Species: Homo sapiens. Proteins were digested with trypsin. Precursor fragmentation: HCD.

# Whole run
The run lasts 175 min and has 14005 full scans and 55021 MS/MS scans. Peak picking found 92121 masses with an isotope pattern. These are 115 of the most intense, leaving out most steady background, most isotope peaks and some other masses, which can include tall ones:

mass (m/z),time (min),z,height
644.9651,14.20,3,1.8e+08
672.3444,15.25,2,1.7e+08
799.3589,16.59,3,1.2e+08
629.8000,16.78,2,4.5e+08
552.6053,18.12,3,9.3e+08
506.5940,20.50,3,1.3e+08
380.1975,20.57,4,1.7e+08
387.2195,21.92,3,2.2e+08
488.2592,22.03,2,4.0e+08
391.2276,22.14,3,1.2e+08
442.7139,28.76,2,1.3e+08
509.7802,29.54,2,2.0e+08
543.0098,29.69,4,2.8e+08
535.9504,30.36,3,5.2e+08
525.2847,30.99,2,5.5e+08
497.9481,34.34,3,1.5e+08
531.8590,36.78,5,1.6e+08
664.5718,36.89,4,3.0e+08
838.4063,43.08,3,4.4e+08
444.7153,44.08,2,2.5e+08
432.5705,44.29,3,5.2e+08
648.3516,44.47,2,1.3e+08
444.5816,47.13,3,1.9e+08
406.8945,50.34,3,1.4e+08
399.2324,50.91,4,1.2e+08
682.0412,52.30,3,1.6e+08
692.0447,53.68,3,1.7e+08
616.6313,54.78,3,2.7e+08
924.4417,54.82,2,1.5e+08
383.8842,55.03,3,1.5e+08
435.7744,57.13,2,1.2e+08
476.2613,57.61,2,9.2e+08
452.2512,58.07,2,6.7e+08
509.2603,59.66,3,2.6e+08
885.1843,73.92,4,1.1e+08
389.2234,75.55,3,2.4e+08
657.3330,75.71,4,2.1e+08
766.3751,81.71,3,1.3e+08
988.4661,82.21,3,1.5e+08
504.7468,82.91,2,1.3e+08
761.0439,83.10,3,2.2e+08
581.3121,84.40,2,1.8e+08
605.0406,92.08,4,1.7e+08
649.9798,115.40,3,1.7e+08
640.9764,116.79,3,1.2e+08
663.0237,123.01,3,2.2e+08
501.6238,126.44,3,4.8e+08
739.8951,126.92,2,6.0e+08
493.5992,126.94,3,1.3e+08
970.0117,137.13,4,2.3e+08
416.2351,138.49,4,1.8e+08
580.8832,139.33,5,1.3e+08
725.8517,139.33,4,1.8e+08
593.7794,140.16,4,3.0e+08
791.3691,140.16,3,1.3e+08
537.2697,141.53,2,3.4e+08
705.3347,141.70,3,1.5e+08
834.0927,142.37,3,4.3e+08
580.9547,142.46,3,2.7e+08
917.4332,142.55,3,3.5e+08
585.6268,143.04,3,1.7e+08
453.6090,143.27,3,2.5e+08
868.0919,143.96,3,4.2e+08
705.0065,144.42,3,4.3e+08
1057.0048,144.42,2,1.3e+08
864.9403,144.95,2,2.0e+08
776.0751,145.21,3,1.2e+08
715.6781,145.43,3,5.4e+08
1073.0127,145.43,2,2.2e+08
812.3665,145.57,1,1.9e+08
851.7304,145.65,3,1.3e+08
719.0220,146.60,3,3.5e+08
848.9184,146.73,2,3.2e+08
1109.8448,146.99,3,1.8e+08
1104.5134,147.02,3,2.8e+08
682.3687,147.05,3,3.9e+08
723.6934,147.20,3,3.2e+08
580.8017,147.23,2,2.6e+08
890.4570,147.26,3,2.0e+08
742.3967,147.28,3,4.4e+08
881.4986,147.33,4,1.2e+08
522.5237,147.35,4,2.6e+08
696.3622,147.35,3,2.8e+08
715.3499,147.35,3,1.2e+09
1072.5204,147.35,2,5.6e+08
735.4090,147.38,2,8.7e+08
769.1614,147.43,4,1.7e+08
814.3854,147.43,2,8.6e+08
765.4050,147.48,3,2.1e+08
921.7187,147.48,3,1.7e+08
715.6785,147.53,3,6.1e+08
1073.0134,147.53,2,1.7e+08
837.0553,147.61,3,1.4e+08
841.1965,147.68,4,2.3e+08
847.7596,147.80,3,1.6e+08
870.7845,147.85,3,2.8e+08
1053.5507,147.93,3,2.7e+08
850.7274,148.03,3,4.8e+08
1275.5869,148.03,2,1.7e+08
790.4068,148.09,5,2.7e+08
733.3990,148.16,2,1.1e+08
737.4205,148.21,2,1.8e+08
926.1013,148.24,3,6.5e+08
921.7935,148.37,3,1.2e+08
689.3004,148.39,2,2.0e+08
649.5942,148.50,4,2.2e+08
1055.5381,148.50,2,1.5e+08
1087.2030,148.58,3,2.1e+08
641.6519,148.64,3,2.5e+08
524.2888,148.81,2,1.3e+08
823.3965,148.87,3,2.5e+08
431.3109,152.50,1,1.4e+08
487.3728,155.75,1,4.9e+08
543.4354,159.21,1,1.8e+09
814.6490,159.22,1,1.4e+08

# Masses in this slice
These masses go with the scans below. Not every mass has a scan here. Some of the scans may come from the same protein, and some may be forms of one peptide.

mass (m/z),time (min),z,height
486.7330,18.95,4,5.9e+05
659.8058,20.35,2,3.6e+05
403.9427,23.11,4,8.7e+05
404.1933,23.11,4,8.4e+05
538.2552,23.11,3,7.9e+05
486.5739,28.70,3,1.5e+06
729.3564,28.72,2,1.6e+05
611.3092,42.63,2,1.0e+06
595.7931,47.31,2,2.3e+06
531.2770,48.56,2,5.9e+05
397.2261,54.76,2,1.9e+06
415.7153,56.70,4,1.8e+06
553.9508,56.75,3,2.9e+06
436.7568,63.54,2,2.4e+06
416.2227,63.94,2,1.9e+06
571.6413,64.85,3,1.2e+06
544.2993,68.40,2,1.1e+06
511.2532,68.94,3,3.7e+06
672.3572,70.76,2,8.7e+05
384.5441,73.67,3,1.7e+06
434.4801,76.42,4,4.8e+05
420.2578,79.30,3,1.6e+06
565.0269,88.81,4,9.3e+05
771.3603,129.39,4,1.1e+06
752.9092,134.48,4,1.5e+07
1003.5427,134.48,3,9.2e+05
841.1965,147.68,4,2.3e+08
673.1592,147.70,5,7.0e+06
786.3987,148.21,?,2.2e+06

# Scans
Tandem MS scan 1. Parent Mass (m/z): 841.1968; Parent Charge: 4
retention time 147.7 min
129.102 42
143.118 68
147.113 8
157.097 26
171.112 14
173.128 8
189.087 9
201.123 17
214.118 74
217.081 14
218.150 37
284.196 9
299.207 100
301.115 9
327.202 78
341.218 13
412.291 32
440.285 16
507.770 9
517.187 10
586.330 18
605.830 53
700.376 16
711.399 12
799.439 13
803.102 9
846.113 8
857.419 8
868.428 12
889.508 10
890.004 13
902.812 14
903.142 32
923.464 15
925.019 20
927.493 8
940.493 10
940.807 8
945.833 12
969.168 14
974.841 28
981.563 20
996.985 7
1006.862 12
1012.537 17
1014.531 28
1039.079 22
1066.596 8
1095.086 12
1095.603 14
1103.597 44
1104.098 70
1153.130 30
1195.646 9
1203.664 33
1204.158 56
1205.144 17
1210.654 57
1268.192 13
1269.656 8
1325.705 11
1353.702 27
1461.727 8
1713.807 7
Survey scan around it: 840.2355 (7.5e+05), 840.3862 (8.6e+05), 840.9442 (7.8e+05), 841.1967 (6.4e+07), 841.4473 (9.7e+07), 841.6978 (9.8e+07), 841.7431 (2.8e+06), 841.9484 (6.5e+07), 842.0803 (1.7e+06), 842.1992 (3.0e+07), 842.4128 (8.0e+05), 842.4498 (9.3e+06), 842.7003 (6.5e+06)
Peptide call: GVGIISEGNETVEDIAARLNIPVSQVNPRDAK
ID confidence: 99%
Next best: none found
Protein: Sodium/potassium-transporting ATPase subunit alpha-1 (ATP1A1, P05023) (or a close relative)
Marked peaks:
a2: 129.10
internal GI-CO: 143.12
y1: 147.11
b2: 157.10
internal GI: 171.11
internal SE-CO: 189.09
y2-NH3: 201.12
b3: 214.12
internal SE: 217.08
y2: 218.15
internal GII: 284.20
a4: 299.21
internal EGN: 301.12
b4: 327.20
internal LNI: 341.22
a5: 412.29
b5: 440.29
y9^2+: 507.77
y5: 586.33
y11^2+: 605.83
y6: 700.38
y7: 799.44
y16^2+: 889.51
y16^2+ M+1: 890.00
y25^3+: 902.81
y25^3+ M+1: 903.14
y17^2+: 925.02
y8: 927.49
y26^3+: 945.83
y27^3+: 974.84
y18^2+: 981.56
y28^3+: 1012.54
y9: 1014.53
y19^2+: 1039.08
y20-NH3^2+: 1095.09
y10-H2O: 1095.60
y20^2+: 1103.60
y20^2+ M+1: 1104.10
y21^2+: 1153.13
y22^2+: 1203.66
y22^2+ M+1: 1204.16
y11: 1210.65
y23^2+: 1268.19
y25^2+: 1353.70
y27^2+: 1461.73

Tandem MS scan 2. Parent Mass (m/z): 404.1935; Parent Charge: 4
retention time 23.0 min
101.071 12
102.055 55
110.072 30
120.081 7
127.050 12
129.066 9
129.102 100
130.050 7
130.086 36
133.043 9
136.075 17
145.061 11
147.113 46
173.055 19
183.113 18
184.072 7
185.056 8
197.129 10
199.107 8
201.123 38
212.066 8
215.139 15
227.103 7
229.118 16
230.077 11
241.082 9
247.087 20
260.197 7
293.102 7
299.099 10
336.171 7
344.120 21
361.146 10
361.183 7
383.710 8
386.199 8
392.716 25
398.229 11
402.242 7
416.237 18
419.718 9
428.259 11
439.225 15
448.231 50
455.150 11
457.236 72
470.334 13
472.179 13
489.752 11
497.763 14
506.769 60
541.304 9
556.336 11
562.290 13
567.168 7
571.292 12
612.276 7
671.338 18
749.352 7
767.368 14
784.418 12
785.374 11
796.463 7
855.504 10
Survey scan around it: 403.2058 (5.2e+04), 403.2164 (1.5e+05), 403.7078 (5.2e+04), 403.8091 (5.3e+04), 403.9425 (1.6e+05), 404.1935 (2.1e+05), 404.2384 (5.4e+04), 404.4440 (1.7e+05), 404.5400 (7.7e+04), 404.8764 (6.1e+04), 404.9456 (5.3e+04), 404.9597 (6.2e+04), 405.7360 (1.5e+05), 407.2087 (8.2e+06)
Peptide call: DGGNQEVEIARC[Carbamidomethyl]HK at M+1
ID confidence: 99%
Next best: none found
Protein: cAMP-dependent protein kinase type II-alpha regulatory subunit (PRKAR2A, P13861)
Marked peaks:
imm Q: 101.07
imm E: 102.06
imm H: 110.07
y1-H2O: 129.10
y1-NH3: 130.09
imm C(cam): 133.04
a2: 145.06
y1: 147.11
b2: 173.06
internal EV-CO: 201.12
b3-H2O: 212.07
internal EV: 229.12
b3: 230.08
y5^2+: 336.17
b4: 344.12
y6^2+: 392.72
y7-H2O^2+: 448.23
b5-NH3: 455.15
y7^2+: 457.24
b5: 472.18
y8-H2O^2+: 497.76
y8^2+: 506.77
y9-H2O^2+: 562.29
y9^2+: 571.29
y5: 671.34
y6: 784.42

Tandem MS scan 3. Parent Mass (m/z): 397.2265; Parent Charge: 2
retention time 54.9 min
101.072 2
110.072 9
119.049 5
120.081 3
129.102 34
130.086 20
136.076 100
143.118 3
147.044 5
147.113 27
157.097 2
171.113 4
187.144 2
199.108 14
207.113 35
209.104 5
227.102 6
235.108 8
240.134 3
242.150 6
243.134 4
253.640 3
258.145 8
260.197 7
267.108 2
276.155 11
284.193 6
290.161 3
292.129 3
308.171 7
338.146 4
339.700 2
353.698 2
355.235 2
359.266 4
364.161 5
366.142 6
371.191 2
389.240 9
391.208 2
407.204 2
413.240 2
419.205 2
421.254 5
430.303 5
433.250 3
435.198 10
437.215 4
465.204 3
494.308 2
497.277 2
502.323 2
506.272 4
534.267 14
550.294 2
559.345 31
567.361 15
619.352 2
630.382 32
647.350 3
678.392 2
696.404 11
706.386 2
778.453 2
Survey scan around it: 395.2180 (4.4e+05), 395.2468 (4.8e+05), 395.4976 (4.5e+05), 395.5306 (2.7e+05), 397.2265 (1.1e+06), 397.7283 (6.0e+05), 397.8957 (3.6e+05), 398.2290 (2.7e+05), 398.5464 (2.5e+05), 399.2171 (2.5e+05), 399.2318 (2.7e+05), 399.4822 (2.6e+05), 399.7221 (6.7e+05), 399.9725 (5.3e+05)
Peptide call: YAGLLEK
ID confidence: 99%
Next best: none found
Protein: Platelet-activating factor acetylhydrolase IB subunit beta (PAFAH1B1, P43034)
Marked peaks:
y1-H2O: 129.10
y1-NH3: 130.09
imm Y: 136.08
internal GL-CO: 143.12
y1: 147.11
internal GL: 171.11
a2: 207.11
b2: 235.11
internal AGL: 242.15
internal LE: 243.13
y2-H2O: 258.15
y2: 276.16
b3: 292.13
internal AGLL: 355.24
y3: 389.24
internal GLLE: 413.24
y4: 502.32
y5: 559.35
y6: 630.38

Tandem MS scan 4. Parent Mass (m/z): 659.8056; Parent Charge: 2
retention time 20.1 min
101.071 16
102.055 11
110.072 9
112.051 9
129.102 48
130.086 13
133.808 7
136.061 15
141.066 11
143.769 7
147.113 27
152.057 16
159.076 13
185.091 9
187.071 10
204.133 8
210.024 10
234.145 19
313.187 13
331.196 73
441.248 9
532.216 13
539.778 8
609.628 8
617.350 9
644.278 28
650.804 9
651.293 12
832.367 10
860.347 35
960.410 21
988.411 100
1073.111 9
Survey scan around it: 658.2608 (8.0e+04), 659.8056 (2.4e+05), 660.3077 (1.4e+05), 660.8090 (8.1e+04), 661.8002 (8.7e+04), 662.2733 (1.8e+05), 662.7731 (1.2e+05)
Peptide call: [Acetyl]-MQRADSEQPSK
ID confidence: 99%
Next best: none found
Protein: Deoxynucleoside triphosphate triphosphohydrolase SAMHD1 (SAMHD1, Q9Y3Z3)
Marked peaks:
imm Q: 101.07
imm E: 102.06
y1-H2O: 129.10
y1-NH3: 130.09
y1: 147.11
internal AD-CO: 159.08
internal PS: 185.09
internal AD: 187.07
y2: 234.15
y3-H2O: 313.19
y3: 331.20
y4-H2O: 441.25
b5: 644.28
precursor-H2O^2+: 650.80
precursor-NH3^2+: 651.29
b7: 860.35
b8: 988.41

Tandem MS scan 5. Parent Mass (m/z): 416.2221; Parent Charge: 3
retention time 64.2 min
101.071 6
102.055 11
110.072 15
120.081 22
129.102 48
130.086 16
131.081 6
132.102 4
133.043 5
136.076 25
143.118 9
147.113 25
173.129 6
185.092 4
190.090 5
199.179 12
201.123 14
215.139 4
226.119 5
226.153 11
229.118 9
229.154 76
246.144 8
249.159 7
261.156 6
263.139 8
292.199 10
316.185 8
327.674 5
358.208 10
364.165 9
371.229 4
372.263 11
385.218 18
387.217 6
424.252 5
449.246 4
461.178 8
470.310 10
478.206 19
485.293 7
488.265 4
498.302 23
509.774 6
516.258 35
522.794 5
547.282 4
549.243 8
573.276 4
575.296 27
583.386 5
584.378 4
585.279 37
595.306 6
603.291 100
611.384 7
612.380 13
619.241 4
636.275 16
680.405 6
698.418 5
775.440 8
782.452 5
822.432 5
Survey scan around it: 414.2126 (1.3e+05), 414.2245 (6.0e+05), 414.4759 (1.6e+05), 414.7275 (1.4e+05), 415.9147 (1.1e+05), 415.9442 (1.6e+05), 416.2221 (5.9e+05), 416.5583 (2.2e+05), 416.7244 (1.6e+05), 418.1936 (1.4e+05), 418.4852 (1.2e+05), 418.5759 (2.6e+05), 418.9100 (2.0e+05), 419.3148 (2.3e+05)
Peptide call: DLRIISANGC[Carbamidomethyl]K
ID confidence: 99%
Next best: none found
Protein: Sodium/potassium-transporting ATPase subunit alpha-1 (ATP1A1, P05023)
Marked peaks:
y1-H2O: 129.10
y1-NH3: 130.09
imm C(cam): 133.04
y1: 147.11
a2: 201.12
b2: 229.12
y3: 364.17
b3: 385.22
y4-NH3: 461.18
a4: 470.31
y4: 478.21
b4: 498.30
y9^2+: 509.77
y5: 549.24
b5: 611.38
y6-NH3: 619.24
y6: 636.28
b6-H2O: 680.41
b6: 698.42

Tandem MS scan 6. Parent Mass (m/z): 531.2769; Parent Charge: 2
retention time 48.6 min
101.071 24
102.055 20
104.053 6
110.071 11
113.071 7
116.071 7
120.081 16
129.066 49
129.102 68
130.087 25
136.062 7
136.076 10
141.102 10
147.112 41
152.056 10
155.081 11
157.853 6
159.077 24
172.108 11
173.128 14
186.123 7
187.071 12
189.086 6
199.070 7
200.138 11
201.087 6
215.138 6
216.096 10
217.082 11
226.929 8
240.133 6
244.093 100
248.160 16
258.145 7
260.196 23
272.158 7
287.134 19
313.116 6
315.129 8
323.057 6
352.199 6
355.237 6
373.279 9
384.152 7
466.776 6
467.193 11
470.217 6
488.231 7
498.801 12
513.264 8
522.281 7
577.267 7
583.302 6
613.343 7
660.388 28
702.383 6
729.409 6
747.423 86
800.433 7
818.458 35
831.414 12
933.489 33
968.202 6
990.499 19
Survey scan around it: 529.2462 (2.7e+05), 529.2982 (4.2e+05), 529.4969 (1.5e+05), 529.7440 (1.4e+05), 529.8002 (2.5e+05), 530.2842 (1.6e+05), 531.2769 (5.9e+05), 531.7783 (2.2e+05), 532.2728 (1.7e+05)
Peptide call: AGDASESALLK
ID confidence: 99%
Next best: none found
Protein: Sodium/potassium-transporting ATPase subunit alpha-1 (ATP1A1, P05023) (or a close relative)
Marked peaks:
a2: 101.07
imm E: 102.06
b2: 129.07
y1-H2O: 129.10
y1-NH3: 130.09
y1: 147.11
internal AS: 159.08
internal DA: 187.07
internal SE-CO: 189.09
internal SE-H2O: 199.07
a3: 216.10
internal SE: 217.08
b3: 244.09
y2: 260.20
internal SAL: 272.16
a4: 287.13
b4: 315.13
y3: 373.28
b5-H2O: 384.15
y6: 660.39
y7-H2O: 729.41
y7: 747.42
y8: 818.46
y9: 933.49
y10: 990.50

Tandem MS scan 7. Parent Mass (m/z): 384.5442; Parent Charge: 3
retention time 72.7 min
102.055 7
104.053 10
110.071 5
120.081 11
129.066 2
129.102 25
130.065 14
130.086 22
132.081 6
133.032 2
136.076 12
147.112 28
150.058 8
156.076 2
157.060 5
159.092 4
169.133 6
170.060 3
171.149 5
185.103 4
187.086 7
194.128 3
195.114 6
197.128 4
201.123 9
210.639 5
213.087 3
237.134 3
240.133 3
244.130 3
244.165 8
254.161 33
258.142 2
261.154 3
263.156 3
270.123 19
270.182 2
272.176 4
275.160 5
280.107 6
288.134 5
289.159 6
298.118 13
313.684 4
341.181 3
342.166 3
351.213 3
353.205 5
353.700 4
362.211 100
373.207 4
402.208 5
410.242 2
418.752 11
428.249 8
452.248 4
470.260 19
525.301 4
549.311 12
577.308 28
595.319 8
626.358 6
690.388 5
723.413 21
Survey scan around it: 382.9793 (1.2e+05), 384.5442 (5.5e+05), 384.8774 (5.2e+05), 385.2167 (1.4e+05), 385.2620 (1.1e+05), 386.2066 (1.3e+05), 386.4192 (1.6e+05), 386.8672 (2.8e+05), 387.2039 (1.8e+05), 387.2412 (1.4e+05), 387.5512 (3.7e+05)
Peptide call: EWIPRPPEK
ID confidence: 99%
Next best: none found
Protein: Platelet-activating factor acetylhydrolase IB subunit beta (PAFAH1B1, P43034)
Marked peaks:
a1: 102.06
y1-H2O: 129.10
y1-NH3: 130.09
y1: 147.11
imm W: 159.09
internal PP: 195.11
internal PR: 254.16
y2-H2O: 258.14
a2: 288.13
b2-H2O: 298.12
y5^2+: 313.68
internal PRP: 351.21
y6-H2O^2+: 353.21
y6-NH3^2+: 353.70
y6^2+: 362.21
y3: 373.21
y7-NH3^2+: 410.24
y7^2+: 418.75
y4-H2O: 452.25
y4: 470.26
internal PRPPE: 577.31
y5: 626.36
y6: 723.41

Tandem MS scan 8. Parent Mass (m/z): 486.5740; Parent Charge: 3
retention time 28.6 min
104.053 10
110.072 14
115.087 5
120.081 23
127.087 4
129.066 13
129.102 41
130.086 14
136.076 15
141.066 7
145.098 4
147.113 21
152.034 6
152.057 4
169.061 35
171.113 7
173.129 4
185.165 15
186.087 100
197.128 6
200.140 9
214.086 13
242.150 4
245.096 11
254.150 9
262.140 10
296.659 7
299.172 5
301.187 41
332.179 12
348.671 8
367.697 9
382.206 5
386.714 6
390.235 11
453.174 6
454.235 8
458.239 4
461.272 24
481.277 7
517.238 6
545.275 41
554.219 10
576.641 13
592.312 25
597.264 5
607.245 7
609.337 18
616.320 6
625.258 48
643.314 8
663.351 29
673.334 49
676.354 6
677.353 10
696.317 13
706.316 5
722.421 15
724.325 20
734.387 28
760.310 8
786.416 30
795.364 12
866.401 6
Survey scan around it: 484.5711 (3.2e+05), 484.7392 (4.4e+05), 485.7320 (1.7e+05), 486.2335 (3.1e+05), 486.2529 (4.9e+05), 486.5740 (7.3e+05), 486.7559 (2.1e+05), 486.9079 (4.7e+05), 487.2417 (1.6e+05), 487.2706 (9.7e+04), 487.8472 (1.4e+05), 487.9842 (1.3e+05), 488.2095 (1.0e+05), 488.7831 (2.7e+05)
Peptide call: ATHEDAVAAMAKDK
ID confidence: 99%
Next best: none found
Protein: Heterogeneous nuclear ribonucleoprotein H2 (HNRNPH2, P55795)
Marked peaks:
imm M: 104.05
imm H: 110.07
y1-H2O: 129.10
y1-NH3: 130.09
a2: 145.10
y1: 147.11
internal AVA: 242.15
y2: 262.14
y5^2+: 296.66
y6^2+: 332.18
y7^2+: 367.70
y3: 390.24
internal HEDA: 453.17
y4: 461.27
b5: 554.22
y5: 592.31
a6: 597.26
b6-H2O: 607.25
b6: 625.26
y12^2+: 643.31
y6: 663.35
b7-H2O: 706.32
b7: 724.33
y7: 734.39
b8: 795.36
b9: 866.40

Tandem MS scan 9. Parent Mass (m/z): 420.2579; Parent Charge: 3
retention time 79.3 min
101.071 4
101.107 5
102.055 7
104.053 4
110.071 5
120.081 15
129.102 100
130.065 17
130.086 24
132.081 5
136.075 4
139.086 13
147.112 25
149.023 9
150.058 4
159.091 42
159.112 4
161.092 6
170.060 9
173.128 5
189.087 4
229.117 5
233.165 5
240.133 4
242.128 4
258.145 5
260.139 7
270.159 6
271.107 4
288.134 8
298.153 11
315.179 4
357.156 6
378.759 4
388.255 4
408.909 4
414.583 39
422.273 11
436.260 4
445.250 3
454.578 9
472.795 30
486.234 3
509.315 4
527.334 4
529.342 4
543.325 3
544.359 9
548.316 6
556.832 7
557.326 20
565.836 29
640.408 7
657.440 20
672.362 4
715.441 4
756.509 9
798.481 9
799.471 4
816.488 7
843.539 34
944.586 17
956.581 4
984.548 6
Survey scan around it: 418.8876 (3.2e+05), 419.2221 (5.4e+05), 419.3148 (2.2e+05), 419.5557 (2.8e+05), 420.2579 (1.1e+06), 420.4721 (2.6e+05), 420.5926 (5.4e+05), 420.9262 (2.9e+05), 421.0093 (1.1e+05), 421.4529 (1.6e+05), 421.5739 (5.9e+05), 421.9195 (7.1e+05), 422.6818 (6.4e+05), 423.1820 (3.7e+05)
Peptide call: KWTSVIRLQK
ID confidence: 99%
Next best: none found
Protein: Platelet-activating factor acetylhydrolase IB subunit beta (PAFAH1B1, P43034)
Marked peaks:
imm Q: 101.07
a1: 101.11
y1-H2O: 129.10
y1-NH3: 130.09
y1: 147.11
imm W: 159.09
internal TS-CO: 161.09
internal TS: 189.09
y2-NH3: 258.15
internal WT-CO: 260.14
internal WT: 288.13
b2-NH3: 298.15
b2: 315.18
y6^2+: 378.76
y3: 388.26
precursor-NH3^3+: 414.58
y7^2+: 422.27
b7^2+: 436.26
y8^2+: 472.80
b4-NH3: 486.23
y4-NH3: 527.33
y4: 544.36
b9-NH3^2+: 548.32
b9^2+: 556.83
y9-NH3^2+: 557.33
y9^2+: 565.84
y5-NH3: 640.41
y5: 657.44
y6: 756.51
y7: 843.54
y8: 944.59

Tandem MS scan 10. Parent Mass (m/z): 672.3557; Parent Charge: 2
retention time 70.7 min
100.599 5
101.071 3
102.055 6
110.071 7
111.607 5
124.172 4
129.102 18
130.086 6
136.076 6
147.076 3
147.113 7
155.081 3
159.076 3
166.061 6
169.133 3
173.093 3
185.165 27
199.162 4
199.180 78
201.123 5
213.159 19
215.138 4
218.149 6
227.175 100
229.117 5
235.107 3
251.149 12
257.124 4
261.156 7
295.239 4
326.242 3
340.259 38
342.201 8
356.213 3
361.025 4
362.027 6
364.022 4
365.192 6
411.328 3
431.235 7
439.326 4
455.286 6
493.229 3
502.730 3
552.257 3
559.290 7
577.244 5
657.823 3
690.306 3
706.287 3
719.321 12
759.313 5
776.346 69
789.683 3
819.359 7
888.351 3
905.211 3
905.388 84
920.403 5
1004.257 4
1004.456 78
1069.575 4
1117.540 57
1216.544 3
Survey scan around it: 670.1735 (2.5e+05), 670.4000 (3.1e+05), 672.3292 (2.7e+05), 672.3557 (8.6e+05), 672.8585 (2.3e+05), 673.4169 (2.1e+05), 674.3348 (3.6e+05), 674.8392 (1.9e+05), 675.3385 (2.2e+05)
Peptide call: LIIVEGC[Carbamidomethyl]QRQGA
ID confidence: 99%
Next best: none found
Protein: Sodium/potassium-transporting ATPase subunit alpha-1 (ATP1A1, P05023) (or a close relative)
Marked peaks:
imm Q: 101.07
imm E: 102.06
y2: 147.08
internal IV-CO: 185.17
a2: 199.18
internal VE-CO: 201.12
internal IV: 213.16
b2: 227.18
internal VE: 229.12
y3-H2O: 257.12
internal IIV: 326.24
b3: 340.26
internal IVE: 342.20
y4: 431.24
b4: 439.33
internal IIVE: 455.29
y9^2+: 502.73
y5: 559.29
y6: 719.32
y7-NH3: 759.31
y7: 776.35
y8: 905.39
y9: 1004.46
b9: 1069.58
y10: 1117.54

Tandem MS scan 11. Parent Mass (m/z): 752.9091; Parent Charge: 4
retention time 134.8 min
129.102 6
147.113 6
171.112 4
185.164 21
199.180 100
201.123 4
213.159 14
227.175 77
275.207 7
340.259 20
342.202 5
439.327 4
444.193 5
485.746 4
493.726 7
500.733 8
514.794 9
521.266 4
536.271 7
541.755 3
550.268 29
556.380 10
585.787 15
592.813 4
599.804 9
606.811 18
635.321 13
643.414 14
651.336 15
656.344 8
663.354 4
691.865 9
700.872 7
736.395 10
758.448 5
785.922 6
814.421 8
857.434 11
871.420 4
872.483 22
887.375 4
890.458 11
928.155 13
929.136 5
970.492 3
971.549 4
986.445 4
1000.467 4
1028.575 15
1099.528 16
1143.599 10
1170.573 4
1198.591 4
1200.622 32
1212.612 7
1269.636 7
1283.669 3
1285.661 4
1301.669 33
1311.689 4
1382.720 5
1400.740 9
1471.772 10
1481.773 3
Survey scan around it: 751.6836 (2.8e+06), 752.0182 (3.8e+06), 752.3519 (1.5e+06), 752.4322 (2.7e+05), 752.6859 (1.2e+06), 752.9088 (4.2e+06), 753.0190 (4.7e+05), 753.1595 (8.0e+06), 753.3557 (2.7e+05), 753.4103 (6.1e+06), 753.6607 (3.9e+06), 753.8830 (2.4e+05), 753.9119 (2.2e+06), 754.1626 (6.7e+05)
Relative to scan 10, the neutral mass is about 1664.91 Da heavier. Recurring here: that scan's b2, b3 and b4.
Peptide call: LIIVEGC[Carbamidomethyl]QRQGAIVAVTGDGVNDSPALKK
ID confidence: 99%
Next best: none found
Protein: Sodium/potassium-transporting ATPase subunit alpha-1 (ATP1A1, P05023) (or a close relative)
Marked peaks:
y1-H2O: 129.10
y1: 147.11
internal VA: 171.11
internal IV-CO: 185.16
a2: 199.18
internal VT: 201.12
internal IV: 213.16
b2: 227.18
y2: 275.21
b3: 340.26
internal IVE: 342.20
b4: 439.33
y10^2+: 514.79
y5: 556.38
y6: 643.41
y13^2+: 651.34
b12^2+: 663.35
y14-H2O^2+: 691.87
y14^2+: 700.87
y15^2+: 736.40
y7: 758.45
y16^2+: 785.92
y24^3+: 814.42
y25^3+: 857.43
y8: 872.48
y26^3+: 890.46
y27^3+: 928.16
y9: 971.55
y10: 1028.58
y11: 1143.60
y12: 1200.62
y24-NH3^2+: 1212.61
y13-H2O: 1283.67
y25^2+: 1285.66
y13: 1301.67
y14-H2O: 1382.72
y14: 1400.74
y15: 1471.77

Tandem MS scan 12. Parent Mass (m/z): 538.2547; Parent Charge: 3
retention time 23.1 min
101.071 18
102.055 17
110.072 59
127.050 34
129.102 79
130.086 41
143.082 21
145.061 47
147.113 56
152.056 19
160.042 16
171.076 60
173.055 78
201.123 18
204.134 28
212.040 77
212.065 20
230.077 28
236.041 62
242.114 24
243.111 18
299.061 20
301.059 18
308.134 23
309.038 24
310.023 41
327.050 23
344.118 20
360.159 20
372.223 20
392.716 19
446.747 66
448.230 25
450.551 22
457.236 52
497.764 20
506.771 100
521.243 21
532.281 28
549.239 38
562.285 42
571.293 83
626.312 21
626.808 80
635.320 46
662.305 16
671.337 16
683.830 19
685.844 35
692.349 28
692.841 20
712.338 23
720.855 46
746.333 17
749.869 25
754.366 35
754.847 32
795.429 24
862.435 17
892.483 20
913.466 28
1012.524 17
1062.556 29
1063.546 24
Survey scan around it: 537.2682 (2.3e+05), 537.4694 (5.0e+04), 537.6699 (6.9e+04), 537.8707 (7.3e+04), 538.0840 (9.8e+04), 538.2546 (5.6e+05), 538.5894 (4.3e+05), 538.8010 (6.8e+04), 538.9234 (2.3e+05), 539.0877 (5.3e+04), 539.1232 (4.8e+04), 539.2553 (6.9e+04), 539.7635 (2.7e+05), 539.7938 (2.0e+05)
Peptide call: DGGNQEVEIARC[Carbamidomethyl]HK
ID confidence: 99%
Next best: none found
Protein: cAMP-dependent protein kinase type II-alpha regulatory subunit (PRKAR2A, P13861)
Marked peaks:
imm Q: 101.07
imm E: 102.06
imm H: 110.07
y1-H2O: 129.10
y1-NH3: 130.09
a2: 145.06
y1: 147.11
b2: 173.06
b3-H2O: 212.07
b3: 230.08
internal NQ: 243.11
b4: 344.12
y6^2+: 392.72
y7-H2O^2+: 448.23
y7^2+: 457.24
y8-H2O^2+: 497.76
y8^2+: 506.77
y9-H2O^2+: 562.29
y9^2+: 571.29
y10-H2O^2+: 626.31
y10-NH3^2+: 626.81
y10^2+: 635.32
y5: 671.34
y11-NH3^2+: 683.83
y11^2+: 692.35
y12-NH3^2+: 712.34
y12^2+: 720.86
y7: 913.47
y8: 1012.52

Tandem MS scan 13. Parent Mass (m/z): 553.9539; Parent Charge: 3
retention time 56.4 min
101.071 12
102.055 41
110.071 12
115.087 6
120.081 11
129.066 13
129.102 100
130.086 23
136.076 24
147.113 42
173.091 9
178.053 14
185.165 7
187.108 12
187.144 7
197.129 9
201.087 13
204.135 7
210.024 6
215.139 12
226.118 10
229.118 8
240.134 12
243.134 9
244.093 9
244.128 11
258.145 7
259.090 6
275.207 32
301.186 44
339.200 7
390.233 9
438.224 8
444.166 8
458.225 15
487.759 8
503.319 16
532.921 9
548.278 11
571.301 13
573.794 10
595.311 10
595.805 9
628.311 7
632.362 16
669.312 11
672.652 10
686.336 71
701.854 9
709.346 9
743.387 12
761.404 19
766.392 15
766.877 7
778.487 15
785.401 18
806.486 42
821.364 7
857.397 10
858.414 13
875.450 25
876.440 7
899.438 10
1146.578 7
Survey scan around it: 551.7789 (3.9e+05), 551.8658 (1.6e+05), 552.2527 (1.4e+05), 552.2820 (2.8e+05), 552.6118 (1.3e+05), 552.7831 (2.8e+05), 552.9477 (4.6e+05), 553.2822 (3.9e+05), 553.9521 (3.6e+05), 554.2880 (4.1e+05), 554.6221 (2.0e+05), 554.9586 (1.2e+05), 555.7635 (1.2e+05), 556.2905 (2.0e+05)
Peptide call: KEAELDVNEELDKK
ID confidence: 99%
Next best: none found
Protein: Platelet-activating factor acetylhydrolase IB subunit beta (PAFAH1B1, P43034)
Marked peaks:
imm E: 102.06
y1-H2O: 129.10
y1-NH3: 130.09
y1: 147.11
internal EA-CO: 173.09
y3-NH3^2+: 187.11
internal EA: 201.09
internal EL-CO: 215.14
internal LD: 229.12
b2-H2O: 240.13
internal EL: 243.13
internal NE: 244.09
internal DK: 244.13
b2: 258.15
internal EE: 259.09
y2: 275.21
a3: 301.19
y3: 390.23
y7^2+: 438.22
b4: 458.23
y8^2+: 487.76
y4: 503.32
precursor-NH3^3+: 548.28
b5: 571.30
y5: 632.36
b6-NH3: 669.31
b6: 686.34
y12^2+: 701.85
y6-H2O: 743.39
y6: 761.40
b7: 785.40
y7-NH3: 858.41
y7: 875.45
b8: 899.44

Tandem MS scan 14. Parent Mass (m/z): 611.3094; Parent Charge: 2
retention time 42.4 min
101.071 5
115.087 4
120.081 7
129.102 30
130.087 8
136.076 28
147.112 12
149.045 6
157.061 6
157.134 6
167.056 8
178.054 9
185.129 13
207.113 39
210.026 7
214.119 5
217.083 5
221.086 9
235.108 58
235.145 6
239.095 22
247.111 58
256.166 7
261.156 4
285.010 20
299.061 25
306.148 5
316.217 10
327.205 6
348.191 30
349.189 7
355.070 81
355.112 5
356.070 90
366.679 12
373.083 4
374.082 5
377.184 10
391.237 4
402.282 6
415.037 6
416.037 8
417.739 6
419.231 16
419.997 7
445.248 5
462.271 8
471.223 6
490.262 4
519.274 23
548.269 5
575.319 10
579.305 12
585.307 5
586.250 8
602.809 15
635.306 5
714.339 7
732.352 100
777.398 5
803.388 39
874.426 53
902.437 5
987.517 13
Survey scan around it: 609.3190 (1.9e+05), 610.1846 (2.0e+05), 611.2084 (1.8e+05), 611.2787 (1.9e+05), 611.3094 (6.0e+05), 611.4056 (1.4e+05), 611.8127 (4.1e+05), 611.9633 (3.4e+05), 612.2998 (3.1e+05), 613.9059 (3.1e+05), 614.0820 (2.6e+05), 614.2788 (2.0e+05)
Peptide call: AYIAAPSGSAADK
ID confidence: 99%
Next best: none found
Protein: Bifunctional purine biosynthesis protein ATIC (ATIC, P31939)
Marked peaks:
y1-H2O: 129.10
y1-NH3: 130.09
imm Y: 136.08
y1: 147.11
internal IA-CO: 157.13
internal IA: 185.13
a2: 207.11
b2: 235.11
internal IAA: 256.17
b3: 348.19
y8^2+: 366.68
b4: 419.23
a5: 462.27
internal PSGSAA: 471.22
b5: 490.26
y6: 548.27
y7: 635.31
y8-H2O: 714.34
y8: 732.35
y9: 803.39
y10: 874.43
y11: 987.52

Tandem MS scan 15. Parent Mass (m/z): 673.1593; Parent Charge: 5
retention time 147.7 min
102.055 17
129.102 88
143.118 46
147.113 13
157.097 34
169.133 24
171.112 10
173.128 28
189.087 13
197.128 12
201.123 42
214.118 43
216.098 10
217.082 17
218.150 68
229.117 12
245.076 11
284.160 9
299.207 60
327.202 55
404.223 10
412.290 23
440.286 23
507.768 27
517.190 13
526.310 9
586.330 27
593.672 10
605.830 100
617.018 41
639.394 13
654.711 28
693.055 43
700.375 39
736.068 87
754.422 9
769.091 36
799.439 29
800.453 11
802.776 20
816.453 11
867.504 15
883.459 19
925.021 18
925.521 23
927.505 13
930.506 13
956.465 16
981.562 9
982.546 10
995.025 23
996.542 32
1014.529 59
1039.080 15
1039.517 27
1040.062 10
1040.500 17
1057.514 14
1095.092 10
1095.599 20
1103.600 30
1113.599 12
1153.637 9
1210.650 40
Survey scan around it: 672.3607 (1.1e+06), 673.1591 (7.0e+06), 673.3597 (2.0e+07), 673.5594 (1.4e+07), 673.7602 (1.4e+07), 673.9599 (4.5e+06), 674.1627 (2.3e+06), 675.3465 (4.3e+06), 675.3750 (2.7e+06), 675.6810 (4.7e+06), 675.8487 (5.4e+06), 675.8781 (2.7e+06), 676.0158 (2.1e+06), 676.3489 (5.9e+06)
The same neutral mass as scan 1, at another charge and at about the same time. Recurring here: that scan's y9, y9^2+, y11, y11^2+, y17^2+, y18^2+, y19^2+ and y20^2+.
Peptide call: GVGIISEGNETVEDIAARLNIPVSQVNPRDAK
ID confidence: 99%
Next best: none found
Protein: Sodium/potassium-transporting ATPase subunit alpha-1 (ATP1A1, P05023) (or a close relative)
Marked peaks:
imm E: 102.06
a2: 129.10
internal GI-CO: 143.12
y1: 147.11
b2: 157.10
internal PV-CO: 169.13
internal GI: 171.11
internal SE-CO: 189.09
internal PV: 197.13
y2-NH3: 201.12
b3: 214.12
internal SQ: 216.10
internal SE: 217.08
y2: 218.15
internal VE: 229.12
internal ED: 245.08
internal PVS: 284.16
a4: 299.21
b4: 327.20
y11^3+: 404.22
a5: 412.29
b5: 440.29
y9^2+: 507.77
y5: 586.33
y11^2+: 605.83
y17^3+: 617.02
y18^3+: 654.71
y19^3+: 693.06
y6: 700.38
y20^3+: 736.07
y21^3+: 769.09
y7: 799.44
y22^3+: 802.78
y17^2+: 925.02
y17^2+ M+1: 925.52
y8: 927.51
b10: 956.47
y18^2+: 981.56
y9: 1014.53
y19^2+: 1039.08
b11: 1057.51
y20-NH3^2+: 1095.09
y20-NH3^2+ M+1: 1095.60
y20^2+: 1103.60
y10: 1113.60
y11: 1210.65

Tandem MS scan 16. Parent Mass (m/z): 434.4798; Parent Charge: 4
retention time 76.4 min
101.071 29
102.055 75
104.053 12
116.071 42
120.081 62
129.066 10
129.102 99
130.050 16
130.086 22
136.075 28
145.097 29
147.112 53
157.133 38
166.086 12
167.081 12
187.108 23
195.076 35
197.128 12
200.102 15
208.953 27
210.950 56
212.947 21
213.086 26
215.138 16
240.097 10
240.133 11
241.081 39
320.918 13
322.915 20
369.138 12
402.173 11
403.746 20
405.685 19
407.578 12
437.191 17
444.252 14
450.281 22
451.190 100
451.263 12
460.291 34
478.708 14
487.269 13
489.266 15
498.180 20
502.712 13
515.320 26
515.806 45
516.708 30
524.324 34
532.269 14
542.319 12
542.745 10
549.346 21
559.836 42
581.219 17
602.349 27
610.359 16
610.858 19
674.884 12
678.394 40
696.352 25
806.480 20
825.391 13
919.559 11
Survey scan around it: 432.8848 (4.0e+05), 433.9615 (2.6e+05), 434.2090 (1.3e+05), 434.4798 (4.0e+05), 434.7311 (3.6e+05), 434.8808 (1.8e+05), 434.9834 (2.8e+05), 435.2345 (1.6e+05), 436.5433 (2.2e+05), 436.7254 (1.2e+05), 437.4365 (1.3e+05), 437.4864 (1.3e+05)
Peptide call: QEEETAQLKEVFRK
ID confidence: 99%
Next best: none found
Protein: Rab GTPase-activating protein 1-like, isoform 10 (RABGAP1L, B7ZAP0)
Marked peaks:
a1: 101.07
imm E: 102.06
imm F: 120.08
y1-H2O: 129.10
y1-NH3: 130.09
y1: 147.11
b2-H2O: 240.10
b2-NH3: 241.08
b3-H2O: 369.14
y6^2+: 403.75
y3: 450.28
y7^2+: 460.29
b4-H2O: 498.18
y8-H2O^2+: 515.32
y8-NH3^2+: 515.81
y8^2+: 524.32
y4: 549.35
y9^2+: 559.84
y10^2+: 610.36
y10^2+ M+1: 610.86
y11^2+: 674.88
y5: 678.39
y6: 806.48
y7: 919.56

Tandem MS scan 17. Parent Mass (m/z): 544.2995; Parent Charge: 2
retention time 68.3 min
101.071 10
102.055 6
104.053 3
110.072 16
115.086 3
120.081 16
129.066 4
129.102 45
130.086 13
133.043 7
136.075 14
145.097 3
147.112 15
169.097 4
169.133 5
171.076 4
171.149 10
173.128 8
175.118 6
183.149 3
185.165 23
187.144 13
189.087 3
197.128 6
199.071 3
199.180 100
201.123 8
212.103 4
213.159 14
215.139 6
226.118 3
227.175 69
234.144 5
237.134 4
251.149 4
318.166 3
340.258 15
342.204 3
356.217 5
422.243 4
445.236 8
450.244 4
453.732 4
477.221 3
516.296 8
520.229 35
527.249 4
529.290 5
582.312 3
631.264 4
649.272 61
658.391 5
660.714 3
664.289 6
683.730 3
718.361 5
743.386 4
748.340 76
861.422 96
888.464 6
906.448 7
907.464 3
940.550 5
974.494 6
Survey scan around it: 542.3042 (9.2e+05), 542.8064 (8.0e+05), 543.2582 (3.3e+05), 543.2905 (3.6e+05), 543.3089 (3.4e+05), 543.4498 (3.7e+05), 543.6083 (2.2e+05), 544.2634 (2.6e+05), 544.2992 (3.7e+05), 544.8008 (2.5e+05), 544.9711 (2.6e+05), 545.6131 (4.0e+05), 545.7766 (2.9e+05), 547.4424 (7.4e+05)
Relative to scan 10, the neutral mass is about 256.11 Da lighter. Recurring here: scan 10's b2 and b3. Shifted by that mass: that scan's y4 to 175.12 (y1 here), y7 to 520.23 (y4 here), y8 to 649.27 (y5 here), y9 to 748.34 (y6 here), y10 to 861.42 (y7 here).
Peptide call: LIIVEGC[Carbamidomethyl]QR
ID confidence: 99%
Next best: none found
Protein: Sodium/potassium-transporting ATPase subunit alpha-1 (ATP1A1, P05023) (or a close relative)
Marked peaks:
imm Q: 101.07
imm E: 102.06
imm C(cam): 133.04
y1: 175.12
internal IV-CO: 185.17
a2: 199.18
internal IV: 213.16
b2: 227.18
b3: 340.26
internal IVE: 342.20
y4: 520.23
y5-H2O: 631.26
y5: 649.27
y6: 748.34
y7: 861.42

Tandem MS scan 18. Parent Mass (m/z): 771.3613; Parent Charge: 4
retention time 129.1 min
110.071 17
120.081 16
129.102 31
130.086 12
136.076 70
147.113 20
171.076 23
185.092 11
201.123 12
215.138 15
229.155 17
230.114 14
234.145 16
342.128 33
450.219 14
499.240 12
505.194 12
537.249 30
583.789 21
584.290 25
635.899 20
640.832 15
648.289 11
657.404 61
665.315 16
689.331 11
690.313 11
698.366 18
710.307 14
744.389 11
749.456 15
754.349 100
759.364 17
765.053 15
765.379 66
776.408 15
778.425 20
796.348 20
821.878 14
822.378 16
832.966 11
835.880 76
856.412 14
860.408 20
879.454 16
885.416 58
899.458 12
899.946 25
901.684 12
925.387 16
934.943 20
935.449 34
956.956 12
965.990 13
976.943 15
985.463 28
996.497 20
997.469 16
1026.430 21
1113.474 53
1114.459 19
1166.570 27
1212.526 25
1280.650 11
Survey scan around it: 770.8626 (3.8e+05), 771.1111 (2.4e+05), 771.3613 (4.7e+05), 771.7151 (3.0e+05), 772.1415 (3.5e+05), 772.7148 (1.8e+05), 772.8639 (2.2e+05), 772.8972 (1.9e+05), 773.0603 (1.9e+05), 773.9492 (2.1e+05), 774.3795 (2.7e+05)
Peptide call: NHARVTVVC[Carbamidomethyl]EPEDYVVVSTEMQSSESK at M+2
ID confidence: 99%
Next best: none found
Protein: Bifunctional purine biosynthesis protein ATIC (ATIC, P31939)
Marked peaks:
imm H: 110.07
y1-H2O: 129.10
y1-NH3: 130.09
imm Y: 136.08
y1: 147.11
internal VT: 201.12
y2: 234.15
internal PED: 342.13
y4: 450.22
internal PEDY: 505.19
y5: 537.25
b10^2+: 583.79
b10^2+ M+1: 584.29
y6-NH3: 648.29
y6: 665.32
b13^2+: 754.35
b7: 778.43
y7: 796.35
b14^2+: 835.88
b15^2+: 885.42
y8: 925.39
b16^2+: 934.94
b16^2+ M+1: 935.45
y9: 1026.43
y10: 1113.47
b10: 1166.57
y11: 1212.53

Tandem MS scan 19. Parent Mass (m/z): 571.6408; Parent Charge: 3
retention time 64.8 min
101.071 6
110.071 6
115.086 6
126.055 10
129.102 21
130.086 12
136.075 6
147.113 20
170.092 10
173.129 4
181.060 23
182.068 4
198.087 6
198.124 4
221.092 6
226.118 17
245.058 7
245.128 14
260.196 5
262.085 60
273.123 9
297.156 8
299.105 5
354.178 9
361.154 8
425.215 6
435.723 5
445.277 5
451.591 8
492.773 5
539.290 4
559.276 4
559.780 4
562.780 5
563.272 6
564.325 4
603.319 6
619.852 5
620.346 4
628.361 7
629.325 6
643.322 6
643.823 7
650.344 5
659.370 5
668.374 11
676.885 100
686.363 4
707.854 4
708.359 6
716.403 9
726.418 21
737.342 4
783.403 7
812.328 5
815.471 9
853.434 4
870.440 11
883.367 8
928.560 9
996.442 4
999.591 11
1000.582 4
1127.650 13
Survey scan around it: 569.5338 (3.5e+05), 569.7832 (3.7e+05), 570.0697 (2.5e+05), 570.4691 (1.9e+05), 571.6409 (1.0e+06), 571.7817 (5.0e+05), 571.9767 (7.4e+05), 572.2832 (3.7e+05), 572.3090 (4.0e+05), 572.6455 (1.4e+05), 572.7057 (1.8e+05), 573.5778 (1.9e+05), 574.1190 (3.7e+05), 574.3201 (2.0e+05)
Peptide call: NM[Oxidation]VPQQALVIRNGEK
ID confidence: 99%
Next best: none found
Protein: Sodium/potassium-transporting ATPase subunit alpha-1 (ATP1A1, P05023)
Marked peaks:
imm Q: 101.07
y1-H2O: 129.10
y1-NH3: 130.09
y1: 147.11
b2-CH4SO: 198.09
internal PQ-CO: 198.12
internal PQ: 226.12
b2-NH3: 245.06
b2: 262.09
b3-CH4SO: 297.16
internal PQQ: 354.18
b3: 361.15
internal PQQA: 425.22
y12^3+: 451.59
y10^2+: 564.33
y5: 603.32
y11^2+: 628.36
y12-NH3^2+: 668.37
y12^2+: 676.89
y6: 716.40
y13^2+: 726.42
y7: 815.47
y8: 928.56
y9: 999.59
y10: 1127.65

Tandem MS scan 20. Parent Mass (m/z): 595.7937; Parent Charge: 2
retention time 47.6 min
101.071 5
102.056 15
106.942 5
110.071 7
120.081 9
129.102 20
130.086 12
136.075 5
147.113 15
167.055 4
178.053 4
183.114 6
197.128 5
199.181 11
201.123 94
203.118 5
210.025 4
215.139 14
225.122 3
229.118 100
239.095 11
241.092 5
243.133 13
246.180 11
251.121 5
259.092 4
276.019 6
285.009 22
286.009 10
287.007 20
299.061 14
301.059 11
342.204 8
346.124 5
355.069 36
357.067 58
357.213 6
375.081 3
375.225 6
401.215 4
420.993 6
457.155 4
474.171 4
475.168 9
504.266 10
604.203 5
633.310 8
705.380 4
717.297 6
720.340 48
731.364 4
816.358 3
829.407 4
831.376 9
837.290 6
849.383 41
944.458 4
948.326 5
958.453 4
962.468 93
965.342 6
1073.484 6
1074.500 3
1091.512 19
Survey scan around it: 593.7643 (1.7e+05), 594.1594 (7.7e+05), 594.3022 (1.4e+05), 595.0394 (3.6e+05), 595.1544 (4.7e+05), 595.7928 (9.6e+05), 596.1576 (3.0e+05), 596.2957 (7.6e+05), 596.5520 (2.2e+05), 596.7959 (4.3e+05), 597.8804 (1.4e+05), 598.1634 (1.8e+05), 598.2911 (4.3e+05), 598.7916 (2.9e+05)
Peptide call: VELESEEEVK
ID confidence: 99%
Next best: none found
Protein: Heterogeneous nuclear ribonucleoprotein H2 (HNRNPH2, P55795)
Marked peaks:
imm E: 102.06
y1-H2O: 129.10
y1-NH3: 130.09
y1: 147.11
a2: 201.12
internal EL-CO: 215.14
internal EL-H2O: 225.12
b2: 229.12
internal EL: 243.13
y2: 246.18
internal EE: 259.09
b3: 342.20
internal ESE: 346.12
y3-H2O: 357.21
y3: 375.23
internal ESEE: 475.17
y4: 504.27
y5: 633.31
y6: 720.34
b7: 816.36
y7-H2O: 831.38
y7: 849.38
y8-H2O: 944.46
y8: 962.47
y9: 1091.51

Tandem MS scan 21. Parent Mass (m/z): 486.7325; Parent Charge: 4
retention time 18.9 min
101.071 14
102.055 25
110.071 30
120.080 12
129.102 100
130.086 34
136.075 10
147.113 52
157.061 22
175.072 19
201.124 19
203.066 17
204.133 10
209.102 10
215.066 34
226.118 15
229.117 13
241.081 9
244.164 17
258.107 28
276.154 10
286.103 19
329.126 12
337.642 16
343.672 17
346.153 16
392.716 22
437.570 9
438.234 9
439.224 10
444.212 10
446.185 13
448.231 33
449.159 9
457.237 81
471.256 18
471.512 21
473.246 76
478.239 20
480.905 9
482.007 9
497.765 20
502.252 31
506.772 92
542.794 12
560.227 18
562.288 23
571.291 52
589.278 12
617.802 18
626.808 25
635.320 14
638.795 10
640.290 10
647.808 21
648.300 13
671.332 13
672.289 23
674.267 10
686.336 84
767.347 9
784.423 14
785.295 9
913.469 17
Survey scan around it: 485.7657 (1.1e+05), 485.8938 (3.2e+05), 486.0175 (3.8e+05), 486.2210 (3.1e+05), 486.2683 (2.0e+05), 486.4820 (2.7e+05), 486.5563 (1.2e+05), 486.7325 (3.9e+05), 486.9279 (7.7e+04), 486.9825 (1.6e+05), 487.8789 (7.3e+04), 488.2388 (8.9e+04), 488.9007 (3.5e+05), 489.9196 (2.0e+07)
Peptide call: SN[Deamidated]KDGGNQEVEIARC[Carbamidomethyl]HK at M+1
ID confidence: 90%
Next best: none found
Protein: cAMP-dependent protein kinase type II-alpha regulatory subunit (PRKAR2A, P13861)
Marked peaks:
imm Q: 101.07
imm E: 102.06
imm H: 110.07
y1-H2O: 129.10
y1-NH3: 130.09
y1: 147.11
a2: 175.07
internal EV-CO: 201.12
b2: 203.07
internal EV: 229.12
internal QE: 258.11
b7-NH3^2+: 329.13
b7^2+: 337.64
y6^2+: 392.72
b4: 446.19
y7-H2O^2+: 448.23
y7^2+: 457.24
y12^3+: 480.91
y8-H2O^2+: 497.77
y8^2+: 506.77
b6: 560.23
y9-H2O^2+: 562.29
y9^2+: 571.29
y10-NH3^2+: 626.81
y10^2+: 635.32
y5: 671.33
b7: 674.27
y6: 784.42
b8-NH3: 785.30
y7: 913.47

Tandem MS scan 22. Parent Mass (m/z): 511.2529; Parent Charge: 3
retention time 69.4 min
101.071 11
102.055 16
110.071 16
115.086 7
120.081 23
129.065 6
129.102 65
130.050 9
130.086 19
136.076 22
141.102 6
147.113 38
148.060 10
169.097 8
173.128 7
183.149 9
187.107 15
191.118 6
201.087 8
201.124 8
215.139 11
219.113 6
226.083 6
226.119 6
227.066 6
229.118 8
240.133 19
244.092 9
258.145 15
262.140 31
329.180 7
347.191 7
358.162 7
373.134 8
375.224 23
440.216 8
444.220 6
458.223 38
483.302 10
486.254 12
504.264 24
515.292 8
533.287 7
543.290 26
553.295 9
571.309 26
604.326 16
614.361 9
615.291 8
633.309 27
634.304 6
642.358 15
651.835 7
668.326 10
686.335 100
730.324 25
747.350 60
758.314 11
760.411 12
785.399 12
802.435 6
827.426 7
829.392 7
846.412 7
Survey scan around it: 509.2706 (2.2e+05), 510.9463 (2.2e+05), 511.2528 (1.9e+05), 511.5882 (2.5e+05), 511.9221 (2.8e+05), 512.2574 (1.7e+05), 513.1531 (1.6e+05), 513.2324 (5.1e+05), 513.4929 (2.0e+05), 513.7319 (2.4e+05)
Relative to scan 13, the neutral mass is about 128.10 Da lighter. The peaks in common include scan 13's b2, b4, b5, b6, b7 and y1. Shifted by that mass: that scan's y4 to 375.22 (y3 here), y5 to 504.26 (y4 here), y6 to 633.31 (y5 here), y7 to 747.35 (y6 here).
Peptide call: KEAELDVNEELDK
ID confidence: 99%
Next best: none found
Protein: Platelet-activating factor acetylhydrolase IB subunit beta (PAFAH1B1, P43034)
Marked peaks:
imm E: 102.06
y1-H2O: 129.10
y1-NH3: 130.09
y1: 147.11
internal EA: 201.09
internal LD-CO: 201.12
internal NE-H2O: 226.08
internal LD: 229.12
b2-H2O: 240.13
internal NE: 244.09
b2: 258.15
y2: 262.14
b3: 329.18
internal ELD: 358.16
internal NEE: 373.13
y3: 375.22
b4-H2O: 440.22
b4: 458.22
y4-H2O: 486.25
y4: 504.26
b5-H2O: 553.30
b5: 571.31
y5-H2O: 615.29
y5: 633.31
b6-H2O: 668.33
b6: 686.34
y6-NH3: 730.32
y6: 747.35
b7: 785.40
y7-NH3: 829.39
y7: 846.41

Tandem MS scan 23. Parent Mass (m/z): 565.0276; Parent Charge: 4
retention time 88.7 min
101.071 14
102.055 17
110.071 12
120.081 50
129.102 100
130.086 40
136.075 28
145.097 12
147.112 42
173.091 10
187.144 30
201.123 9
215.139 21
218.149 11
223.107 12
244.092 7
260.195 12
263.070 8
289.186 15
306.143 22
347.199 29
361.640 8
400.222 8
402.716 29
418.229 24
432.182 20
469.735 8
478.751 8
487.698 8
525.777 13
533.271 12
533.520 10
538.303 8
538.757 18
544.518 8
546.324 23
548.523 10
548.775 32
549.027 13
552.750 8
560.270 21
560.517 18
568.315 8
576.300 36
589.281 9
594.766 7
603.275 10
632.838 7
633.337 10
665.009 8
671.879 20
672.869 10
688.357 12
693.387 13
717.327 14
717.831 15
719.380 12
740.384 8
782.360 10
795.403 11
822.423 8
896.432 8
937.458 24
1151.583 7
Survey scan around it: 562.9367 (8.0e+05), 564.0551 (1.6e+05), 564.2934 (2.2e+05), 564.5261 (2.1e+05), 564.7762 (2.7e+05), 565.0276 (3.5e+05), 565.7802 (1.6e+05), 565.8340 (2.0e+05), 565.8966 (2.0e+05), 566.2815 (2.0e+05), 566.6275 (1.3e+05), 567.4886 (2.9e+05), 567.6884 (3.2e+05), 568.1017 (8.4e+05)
Peptide call: STAQSTKHMFSLDEKTGM[Oxidation]IK at M+1
ID confidence: 85%
Next best: none found
Protein: Protocadherin gamma-B6 (PCDHGB6, Q9Y5F9)
Marked peaks:
imm Q: 101.07
imm E: 102.06
imm H: 110.07
imm F: 120.08
y1-H2O: 129.10
y1-NH3: 130.09
y1: 147.11
y2: 260.20
y6^2+: 347.20
y7-H2O^2+: 402.72
y9^2+: 525.78
precursor-CH4SO^4+: 548.78
precursor-CH4SO^4+ M+1: 549.03
b10^2+: 560.27
precursor-NH3^4+: 560.52
b11-H2O^2+: 594.77
y6: 693.39
b13^2+: 717.83
b14^2+: 782.36
y7: 822.42
y8: 937.46

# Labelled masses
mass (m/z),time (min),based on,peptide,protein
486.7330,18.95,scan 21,SN[Deamidated]KDGGNQEVEIARC[Carbamidomethyl]HK at M+1,PRKAR2A
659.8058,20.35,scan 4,[Acetyl]-MQRADSEQPSK,SAMHD1
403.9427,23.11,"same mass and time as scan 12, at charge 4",DGGNQEVEIARC[Carbamidomethyl]HK,PRKAR2A
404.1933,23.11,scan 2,DGGNQEVEIARC[Carbamidomethyl]HK at M+1,PRKAR2A
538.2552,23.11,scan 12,DGGNQEVEIARC[Carbamidomethyl]HK,PRKAR2A
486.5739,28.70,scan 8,ATHEDAVAAMAKDK,HNRNPH2
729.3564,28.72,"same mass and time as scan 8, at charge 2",ATHEDAVAAMAKDK,HNRNPH2
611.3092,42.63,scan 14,AYIAAPSGSAADK,ATIC
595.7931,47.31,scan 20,VELESEEEVK,HNRNPH2
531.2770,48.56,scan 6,AGDASESALLK,ATP1A1 (or a close relative)
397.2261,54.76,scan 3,YAGLLEK,PAFAH1B1
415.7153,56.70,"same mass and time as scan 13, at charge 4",KEAELDVNEELDKK,PAFAH1B1
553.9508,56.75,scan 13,KEAELDVNEELDKK,PAFAH1B1
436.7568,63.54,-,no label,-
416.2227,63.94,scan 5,DLRIISANGC[Carbamidomethyl]K,ATP1A1
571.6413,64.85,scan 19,NM[Oxidation]VPQQALVIRNGEK,ATP1A1
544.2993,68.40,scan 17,LIIVEGC[Carbamidomethyl]QR,ATP1A1 (or a close relative)
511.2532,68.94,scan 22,KEAELDVNEELDK,PAFAH1B1
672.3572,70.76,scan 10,LIIVEGC[Carbamidomethyl]QRQGA,ATP1A1 (or a close relative)
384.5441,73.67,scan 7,EWIPRPPEK,PAFAH1B1
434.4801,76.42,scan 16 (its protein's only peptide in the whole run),QEEETAQLKEVFRK,RABGAP1L (rests on one peptide)
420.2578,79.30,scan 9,KWTSVIRLQK,PAFAH1B1
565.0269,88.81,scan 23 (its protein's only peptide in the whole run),STAQSTKHMFSLDEKTGM[Oxidation]IK at M+1,PCDHGB6 (rests on one peptide)
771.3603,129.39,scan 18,NHARVTVVC[Carbamidomethyl]EPEDYVVVSTEMQSSESK at M+2,ATIC
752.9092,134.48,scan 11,LIIVEGC[Carbamidomethyl]QRQGAIVAVTGDGVNDSPALKK,ATP1A1 (or a close relative)
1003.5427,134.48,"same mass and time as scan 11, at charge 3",LIIVEGC[Carbamidomethyl]QRQGAIVAVTGDGVNDSPALKK,ATP1A1 (or a close relative)
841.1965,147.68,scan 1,GVGIISEGNETVEDIAARLNIPVSQVNPRDAK,ATP1A1 (or a close relative)
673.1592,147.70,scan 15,GVGIISEGNETVEDIAARLNIPVSQVNPRDAK,ATP1A1 (or a close relative)
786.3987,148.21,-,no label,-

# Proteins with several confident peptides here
- Scans 1, 5, 6, 10, 11, 15, 17 and 19: 7 peptides of Sodium/potassium-transporting ATPase subunit alpha-1 (ATP1A1, P05023). These scans cover residues 163-177, 202-212, 448-458, 630-661 and 699-727 of its 1023 residues. 5 of the peptides could also come from a close relative.
- Scans 2, 12 and 21: 2 peptides of cAMP-dependent protein kinase type II-alpha regulatory subunit (PRKAR2A, P13861). These scans cover residues 316-332 of its 404 residues.
- Scans 3, 7, 9, 13 and 22: 5 peptides of Platelet-activating factor acetylhydrolase IB subunit beta (PAFAH1B1, P43034). These scans cover residues 33-63 and 93-101 of its 410 residues.
- Scans 8 and 20: 2 peptides of Heterogeneous nuclear ribonucleoprotein H2 (HNRNPH2, P55795). These scans cover residues 59-68 and 336-349 of its 449 residues.
- Scans 14 and 18: 2 peptides of Bifunctional purine biosynthesis protein ATIC (ATIC, P31939). These scans cover residues 138-164 and 557-569 of its 592 residues.